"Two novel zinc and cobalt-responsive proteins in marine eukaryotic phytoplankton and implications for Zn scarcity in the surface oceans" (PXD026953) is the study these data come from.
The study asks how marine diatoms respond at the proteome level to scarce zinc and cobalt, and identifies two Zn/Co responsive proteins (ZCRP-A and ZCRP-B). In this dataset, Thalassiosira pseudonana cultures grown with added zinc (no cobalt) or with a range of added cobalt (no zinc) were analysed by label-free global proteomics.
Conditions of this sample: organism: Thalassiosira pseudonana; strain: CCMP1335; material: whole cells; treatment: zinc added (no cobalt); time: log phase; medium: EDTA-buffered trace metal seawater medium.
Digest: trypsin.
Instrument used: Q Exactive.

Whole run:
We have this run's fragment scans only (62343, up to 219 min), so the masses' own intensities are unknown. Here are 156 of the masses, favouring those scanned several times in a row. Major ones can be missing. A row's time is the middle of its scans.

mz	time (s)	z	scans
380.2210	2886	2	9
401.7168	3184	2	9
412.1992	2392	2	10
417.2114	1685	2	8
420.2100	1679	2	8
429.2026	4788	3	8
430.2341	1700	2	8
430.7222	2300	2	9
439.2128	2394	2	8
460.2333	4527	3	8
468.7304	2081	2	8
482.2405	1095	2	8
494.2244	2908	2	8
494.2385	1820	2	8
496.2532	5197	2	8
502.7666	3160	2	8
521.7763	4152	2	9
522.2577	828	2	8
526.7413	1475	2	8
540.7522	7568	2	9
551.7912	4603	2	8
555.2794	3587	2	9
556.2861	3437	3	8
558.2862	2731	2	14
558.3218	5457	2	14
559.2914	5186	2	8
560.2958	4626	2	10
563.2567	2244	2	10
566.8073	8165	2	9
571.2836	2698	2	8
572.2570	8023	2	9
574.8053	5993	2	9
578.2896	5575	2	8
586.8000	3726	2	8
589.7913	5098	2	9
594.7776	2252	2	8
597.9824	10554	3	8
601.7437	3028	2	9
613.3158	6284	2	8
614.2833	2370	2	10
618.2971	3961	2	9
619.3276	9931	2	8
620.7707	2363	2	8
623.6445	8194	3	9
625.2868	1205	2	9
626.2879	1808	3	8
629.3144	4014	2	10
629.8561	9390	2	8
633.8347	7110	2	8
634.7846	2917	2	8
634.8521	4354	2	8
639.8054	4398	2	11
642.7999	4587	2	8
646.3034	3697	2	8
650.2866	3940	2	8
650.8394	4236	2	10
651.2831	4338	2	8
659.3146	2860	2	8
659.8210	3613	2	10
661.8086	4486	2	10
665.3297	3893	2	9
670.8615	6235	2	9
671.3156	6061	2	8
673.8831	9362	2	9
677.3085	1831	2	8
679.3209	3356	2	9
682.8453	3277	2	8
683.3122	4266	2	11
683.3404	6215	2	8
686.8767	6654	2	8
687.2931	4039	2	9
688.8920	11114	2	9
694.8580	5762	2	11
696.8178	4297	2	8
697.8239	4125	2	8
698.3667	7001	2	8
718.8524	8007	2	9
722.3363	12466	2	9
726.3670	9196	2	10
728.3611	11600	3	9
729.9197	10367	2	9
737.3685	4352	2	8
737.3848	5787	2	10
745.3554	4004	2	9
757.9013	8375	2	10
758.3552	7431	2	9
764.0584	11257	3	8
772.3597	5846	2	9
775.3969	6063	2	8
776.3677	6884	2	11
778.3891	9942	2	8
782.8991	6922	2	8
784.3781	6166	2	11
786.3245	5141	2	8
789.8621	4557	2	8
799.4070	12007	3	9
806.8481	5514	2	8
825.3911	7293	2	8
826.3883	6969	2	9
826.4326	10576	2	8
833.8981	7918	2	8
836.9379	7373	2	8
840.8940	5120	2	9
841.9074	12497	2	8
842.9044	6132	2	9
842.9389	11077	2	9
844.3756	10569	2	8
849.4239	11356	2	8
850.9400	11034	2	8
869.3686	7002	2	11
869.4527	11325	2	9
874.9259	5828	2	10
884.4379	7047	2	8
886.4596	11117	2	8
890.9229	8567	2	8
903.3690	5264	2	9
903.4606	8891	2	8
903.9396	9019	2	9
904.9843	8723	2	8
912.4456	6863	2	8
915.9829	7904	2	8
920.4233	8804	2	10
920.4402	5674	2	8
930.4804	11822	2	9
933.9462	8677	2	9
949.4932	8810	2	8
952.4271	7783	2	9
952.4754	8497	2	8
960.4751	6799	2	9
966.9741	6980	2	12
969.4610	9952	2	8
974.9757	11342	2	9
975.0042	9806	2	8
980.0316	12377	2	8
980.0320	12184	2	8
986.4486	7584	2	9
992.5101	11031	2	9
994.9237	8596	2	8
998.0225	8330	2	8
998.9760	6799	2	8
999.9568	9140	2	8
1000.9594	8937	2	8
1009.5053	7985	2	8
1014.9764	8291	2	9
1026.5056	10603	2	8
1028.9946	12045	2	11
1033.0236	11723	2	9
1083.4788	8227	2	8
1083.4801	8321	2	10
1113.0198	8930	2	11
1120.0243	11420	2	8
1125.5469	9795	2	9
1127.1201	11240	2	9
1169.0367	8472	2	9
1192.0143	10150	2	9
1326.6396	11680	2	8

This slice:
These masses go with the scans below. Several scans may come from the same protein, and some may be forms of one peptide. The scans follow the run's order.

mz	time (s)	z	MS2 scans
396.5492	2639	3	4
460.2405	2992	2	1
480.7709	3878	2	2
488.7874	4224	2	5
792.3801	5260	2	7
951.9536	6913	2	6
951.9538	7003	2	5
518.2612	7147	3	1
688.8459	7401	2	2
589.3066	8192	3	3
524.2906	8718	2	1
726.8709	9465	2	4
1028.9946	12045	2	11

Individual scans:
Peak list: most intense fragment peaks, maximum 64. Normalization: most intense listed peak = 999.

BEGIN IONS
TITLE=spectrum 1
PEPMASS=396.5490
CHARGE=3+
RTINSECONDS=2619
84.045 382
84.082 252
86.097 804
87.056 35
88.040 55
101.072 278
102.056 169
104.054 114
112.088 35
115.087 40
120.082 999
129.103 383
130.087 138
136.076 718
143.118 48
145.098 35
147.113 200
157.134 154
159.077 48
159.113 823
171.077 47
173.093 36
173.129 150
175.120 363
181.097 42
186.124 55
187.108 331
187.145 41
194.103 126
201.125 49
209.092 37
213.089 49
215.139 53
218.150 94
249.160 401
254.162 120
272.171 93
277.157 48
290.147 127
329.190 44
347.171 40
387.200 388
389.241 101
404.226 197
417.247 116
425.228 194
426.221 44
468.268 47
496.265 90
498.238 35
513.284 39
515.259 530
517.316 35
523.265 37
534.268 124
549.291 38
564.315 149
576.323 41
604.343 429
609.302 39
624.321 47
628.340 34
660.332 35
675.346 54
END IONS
Suggested sequence: RPNGAQFAQAK
ID confidence: highly likely
Protein: 60S ribosomal protein L18a (RL18a, B8BZG7, Thalassiosira pseudonana)
Annotated peaks: 120.082 = F immonium, 129.103 = y1-H2O, 84.045 = Q-NH3 immonium, 101.072 = Q immonium, 84.082 = K-NH3 immonium, 147.113 = y1, 425.228 = b4, 564.315 = y5, 130.087 = y1-NH3, 254.162 = b2, 417.247 = y4, 218.150 = y2, 496.265 = b5, 675.346 = y6-NH3, 201.125 = y2-NH3, 624.321 = b6, 468.268 = a5, 347.171 = int. AQF, 87.056 = N immonium, 112.088 = R-NH3 immonium

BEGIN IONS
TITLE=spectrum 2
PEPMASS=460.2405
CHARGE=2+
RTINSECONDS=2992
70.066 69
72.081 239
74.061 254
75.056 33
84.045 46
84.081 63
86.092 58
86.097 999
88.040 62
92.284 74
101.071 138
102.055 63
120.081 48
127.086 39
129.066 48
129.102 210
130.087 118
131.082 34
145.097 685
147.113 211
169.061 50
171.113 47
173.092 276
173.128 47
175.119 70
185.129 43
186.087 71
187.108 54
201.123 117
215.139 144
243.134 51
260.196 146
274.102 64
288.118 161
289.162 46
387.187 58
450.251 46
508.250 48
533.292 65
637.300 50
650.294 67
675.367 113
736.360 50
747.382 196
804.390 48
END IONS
Suggested sequence: TADVTGDLK
ID confidence: almost certain
Protein: Elongation factor Tu, chloroplastic (THAPSDRAFT_269616, B8CA96, Thalassiosira pseudonana)
Annotated peaks: 86.097 = L/I immonium, 145.097 = a2, 173.092 = b2, 74.061 = a1, 72.081 = V immonium, 147.113 = y1, 129.102 = y1-H2O, 747.382 = y7, 288.118 = b3, 260.196 = y2, 130.087 = y1-NH3, 201.123 = int. VT, 533.292 = y5, 274.102 = int. TGD, 84.081 = K-NH3 immonium, 88.040 = D immonium, 387.187 = b4, 173.128 = int. VT-CO

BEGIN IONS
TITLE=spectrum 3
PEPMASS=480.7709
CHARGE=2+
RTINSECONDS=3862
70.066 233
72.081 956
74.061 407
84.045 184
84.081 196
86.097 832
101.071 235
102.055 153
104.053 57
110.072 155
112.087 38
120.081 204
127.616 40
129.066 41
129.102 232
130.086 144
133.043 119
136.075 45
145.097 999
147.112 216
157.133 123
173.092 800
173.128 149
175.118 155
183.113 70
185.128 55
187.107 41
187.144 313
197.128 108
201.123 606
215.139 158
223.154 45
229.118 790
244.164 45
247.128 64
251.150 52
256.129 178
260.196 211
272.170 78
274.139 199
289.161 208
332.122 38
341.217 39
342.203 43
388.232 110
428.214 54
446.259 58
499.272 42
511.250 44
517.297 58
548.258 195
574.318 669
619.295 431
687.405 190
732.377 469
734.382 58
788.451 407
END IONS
Suggested sequence: TATLGAGELK
ID confidence: almost certain
Protein: 60S ribosomal protein L18a (RL18a, B8BZG7, Thalassiosira pseudonana)
Annotated peaks: 145.097 = a2, 86.097 = L/I immonium, 173.092 = b2, 574.318 = y6, 788.451 = y8, 74.061 = a1, 187.144 = int. TL-CO, 101.071 = int. GA-CO, 129.102 = y1-H2O, 147.112 = y1, 260.196 = y2, 274.139 = b3, 84.081 = K-NH3 immonium, 687.405 = y7, 84.045 = E-H2O immonium, 256.129 = b3-H2O, 215.139 = int. TL, 102.055 = E immonium, 130.086 = y1-NH3, 197.128 = int. TL-H2O, 446.259 = y4, 517.297 = y5, 129.066 = int. GA

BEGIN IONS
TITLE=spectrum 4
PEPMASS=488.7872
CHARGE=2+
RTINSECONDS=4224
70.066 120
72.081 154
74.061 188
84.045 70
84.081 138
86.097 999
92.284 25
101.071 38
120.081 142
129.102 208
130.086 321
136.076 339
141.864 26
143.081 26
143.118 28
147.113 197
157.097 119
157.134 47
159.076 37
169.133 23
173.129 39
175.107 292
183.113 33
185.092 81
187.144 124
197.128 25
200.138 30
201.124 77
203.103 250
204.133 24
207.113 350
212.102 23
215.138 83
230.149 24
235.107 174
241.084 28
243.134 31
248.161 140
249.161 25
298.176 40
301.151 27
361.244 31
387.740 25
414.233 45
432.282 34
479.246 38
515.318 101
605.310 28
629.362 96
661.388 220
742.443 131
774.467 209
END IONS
Suggested sequence: TTLTQAITK
ID confidence: almost certain
Protein: Elongation factor Tu, chloroplastic (THAPSDRAFT_269616, B8CA96, Thalassiosira pseudonana)
Annotated peaks: 86.097 = L/I immonium, 130.086 = y1-NH3, 175.107 = a2, 203.103 = b2, 661.388 = y6, 774.467 = y7, 129.102 = y1-H2O, 147.113 = y1, 74.061 = a1, 248.161 = y2, 84.081 = K-NH3 immonium, 187.144 = int. TL-CO, 215.138 = int. TL, 185.092 = b2-H2O, 84.045 = Q-NH3 immonium, 414.233 = int. LTQA, 298.176 = b3-H2O, 101.071 = Q immonium, 432.282 = y4, 361.244 = y3, 301.151 = int. TQA, 387.740 = y7++, 197.128 = int. TL-H2O, 230.149 = y2-H2O

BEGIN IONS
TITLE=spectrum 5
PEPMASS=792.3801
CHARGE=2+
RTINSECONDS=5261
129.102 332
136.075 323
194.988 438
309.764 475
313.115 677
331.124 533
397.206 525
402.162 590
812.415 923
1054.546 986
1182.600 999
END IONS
Suggested sequence: DSQAQELSGTGLSYK
ID confidence: highly likely
Protein: Uncharacterized protein (THAPSDRAFT_3463, B8BXV5, Thalassiosira pseudonana)
Annotated peaks: 1182.600 = y11, 1054.546 = y10, 812.415 = y8, 313.115 = b3-H2O, 402.162 = b4, 331.124 = b3, 397.206 = y3, 129.102 = y1-H2O, 136.075 = Y immonium

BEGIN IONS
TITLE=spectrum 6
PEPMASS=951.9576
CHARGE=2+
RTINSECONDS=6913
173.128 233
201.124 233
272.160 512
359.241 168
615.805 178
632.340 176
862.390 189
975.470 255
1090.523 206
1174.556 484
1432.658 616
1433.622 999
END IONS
Suggested sequence: SLAAQGGDIDLDDGTDLAR
ID confidence: highly likely
Protein: Coatomer subunit beta (COP2, B8C072, Thalassiosira pseudonana)
Annotated peaks: 1432.658 = y14, 272.160 = b3, 975.470 = y9, 173.128 = a2, 201.124 = b2, 862.390 = y8, 632.340 = y6, 359.241 = y3

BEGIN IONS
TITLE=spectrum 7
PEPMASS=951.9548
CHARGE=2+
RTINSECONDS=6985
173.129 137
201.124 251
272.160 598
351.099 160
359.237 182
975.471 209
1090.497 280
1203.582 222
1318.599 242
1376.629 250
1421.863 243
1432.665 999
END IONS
Same precursor as scan 6. Shared peaks include scan 6's b2, b3, y3, y9 and y14.
Suggested sequence: SLAAQGGDIDLDDGTDLAR
ID confidence: highly likely
Protein: Coatomer subunit beta (COP2, B8C072, Thalassiosira pseudonana)
Annotated peaks: 1432.665 = y14, 272.160 = b3, 1090.497 = y10, 201.124 = b2, 1318.599 = y12, 1203.582 = y11, 975.471 = y9, 359.237 = y3, 173.129 = a2

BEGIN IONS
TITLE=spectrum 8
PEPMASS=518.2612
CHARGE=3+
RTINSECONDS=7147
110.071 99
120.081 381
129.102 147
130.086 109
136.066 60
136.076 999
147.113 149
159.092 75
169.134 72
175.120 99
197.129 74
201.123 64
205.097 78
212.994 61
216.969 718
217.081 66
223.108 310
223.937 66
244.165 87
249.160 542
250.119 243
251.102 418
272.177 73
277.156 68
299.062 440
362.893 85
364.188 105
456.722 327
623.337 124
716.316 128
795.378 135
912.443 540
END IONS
Suggested sequence: YLSYLPVSHGMER selected as M+1
ID confidence: about even
Protein: AMP-dependent synthetase/ligase domain-containing protein (THAPSDRAFT_25042, B8CDL6, Thalassiosira pseudonana), if the peptide is right
Annotated peaks: 136.076 = Y immonium, 249.160 = a2, 912.443 = y8, 251.102 = int. SY, 456.722 = y8++, 223.108 = int. SY-CO, 716.316 = y6, 364.188 = b3, 110.071 = H immonium, 175.120 = y1, 197.129 = int. PV, 169.134 = int. PV-CO, 277.156 = b2, 201.123 = int. LS

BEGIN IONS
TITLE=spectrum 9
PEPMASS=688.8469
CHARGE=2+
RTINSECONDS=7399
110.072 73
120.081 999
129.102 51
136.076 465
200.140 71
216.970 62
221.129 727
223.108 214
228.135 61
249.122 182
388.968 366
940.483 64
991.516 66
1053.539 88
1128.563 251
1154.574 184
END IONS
Suggested sequence: TFSTVRPTTYFG
ID confidence: highly likely
Protein: 60S ribosomal protein L18a (RL18a, B8BZG7, Thalassiosira pseudonana)
Annotated peaks: 120.081 = F immonium, 221.129 = a2, 136.076 = Y immonium, 1128.563 = y10, 223.108 = y2, 1154.574 = b10, 249.122 = b2, 991.516 = b9, 940.483 = y8

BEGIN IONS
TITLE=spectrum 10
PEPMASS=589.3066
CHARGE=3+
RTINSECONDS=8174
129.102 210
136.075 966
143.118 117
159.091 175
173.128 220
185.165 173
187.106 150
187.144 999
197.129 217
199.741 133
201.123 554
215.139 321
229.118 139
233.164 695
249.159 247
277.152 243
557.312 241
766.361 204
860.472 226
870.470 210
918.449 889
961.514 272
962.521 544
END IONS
Suggested sequence: not identified

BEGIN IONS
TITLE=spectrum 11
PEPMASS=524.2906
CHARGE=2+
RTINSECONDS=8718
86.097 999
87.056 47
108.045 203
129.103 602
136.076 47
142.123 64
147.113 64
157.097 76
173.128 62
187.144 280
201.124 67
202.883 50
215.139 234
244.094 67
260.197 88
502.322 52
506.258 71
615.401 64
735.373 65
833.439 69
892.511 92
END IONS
Suggested sequence: unknown

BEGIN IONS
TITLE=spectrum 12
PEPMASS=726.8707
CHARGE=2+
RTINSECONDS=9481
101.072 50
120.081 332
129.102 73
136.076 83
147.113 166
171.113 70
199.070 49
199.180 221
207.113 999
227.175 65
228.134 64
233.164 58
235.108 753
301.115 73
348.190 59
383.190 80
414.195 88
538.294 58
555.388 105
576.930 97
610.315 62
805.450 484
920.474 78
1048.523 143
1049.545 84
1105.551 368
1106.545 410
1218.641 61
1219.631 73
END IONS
Suggested sequence: SFLGGADPAVDYLK
ID confidence: almost certain
Protein: Uncharacterized protein (THAPSDRAFT_23808, B8C770, Thalassiosira pseudonana)
Annotated peaks: 207.113 = a2, 235.108 = b2, 805.450 = y7, 1106.545 = y11 isotope, 1105.551 = y11, 120.081 = F immonium, 147.113 = y1, 1048.523 = y10, 136.076 = Y immonium, 383.190 = int. DPAV, 920.474 = y8, 129.102 = y1-H2O, 301.115 = int. GGAD, 171.113 = int. LG, 228.134 = int. LGG, 1218.641 = y12, 348.190 = b3, 538.294 = y4

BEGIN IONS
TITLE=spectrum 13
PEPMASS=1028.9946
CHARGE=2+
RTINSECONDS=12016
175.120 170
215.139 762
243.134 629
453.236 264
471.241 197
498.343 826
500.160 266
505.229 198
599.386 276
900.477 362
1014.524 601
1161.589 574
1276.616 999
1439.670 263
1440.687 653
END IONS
Suggested sequence: ELLDFYDFNGDETPIIR
ID confidence: almost certain
Protein: Elongation factor Tu, chloroplastic (THAPSDRAFT_269616, B8CA96, Thalassiosira pseudonana)
Annotated peaks: 1276.616 = y11, 498.343 = y4, 215.139 = a2, 243.134 = b2, 1014.524 = y9, 1161.589 = y10, 900.477 = y8, 599.386 = y5, 453.236 = b4-H2O, 1439.670 = y12, 471.241 = b4, 175.120 = y1

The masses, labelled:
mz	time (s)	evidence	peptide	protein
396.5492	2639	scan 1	RPNGAQFAQAK	RL18a
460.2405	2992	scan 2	TADVTGDLK	Elongation factor Tu, chloroplastic (B8CA96)
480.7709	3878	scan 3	TATLGAGELK	RL18a
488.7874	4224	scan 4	TTLTQAITK	Elongation factor Tu, chloroplastic (B8CA96)
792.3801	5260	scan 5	DSQAQELSGTGLSYK	Uncharacterized protein (B8BXV5)
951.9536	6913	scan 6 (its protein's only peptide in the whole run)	SLAAQGGDIDLDDGTDLAR	COP2 (rests on one peptide)
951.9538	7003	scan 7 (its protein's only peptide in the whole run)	SLAAQGGDIDLDDGTDLAR	COP2 (rests on one peptide)
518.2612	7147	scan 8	YLSYLPVSHGMER selected as M+1 (only a guess)	AMP-dependent synthetase/ligase domain-containing protein (B8CDL6), if the peptide is right
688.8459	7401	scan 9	TFSTVRPTTYFG	RL18a
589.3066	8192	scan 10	unlabelled	-
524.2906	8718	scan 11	unlabelled	-
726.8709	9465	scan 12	SFLGGADPAVDYLK	Uncharacterized protein (B8C770)
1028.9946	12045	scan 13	ELLDFYDFNGDETPIIR	Elongation factor Tu, chloroplastic (B8CA96)

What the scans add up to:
- Scans 1, 3 and 9: 3 peptides of 60S ribosomal protein L18a (RL18a, B8BZG7, Thalassiosira pseudonana). These scans cover residues 129-149 and 172-183 of its 183 residues.
- Scans 2, 4 and 13: 3 peptides of Elongation factor Tu, chloroplastic (THAPSDRAFT_269616, B8CA96, Thalassiosira pseudonana). These scans cover residues 60-68, 190-206 and 371-379 of its 430 residues.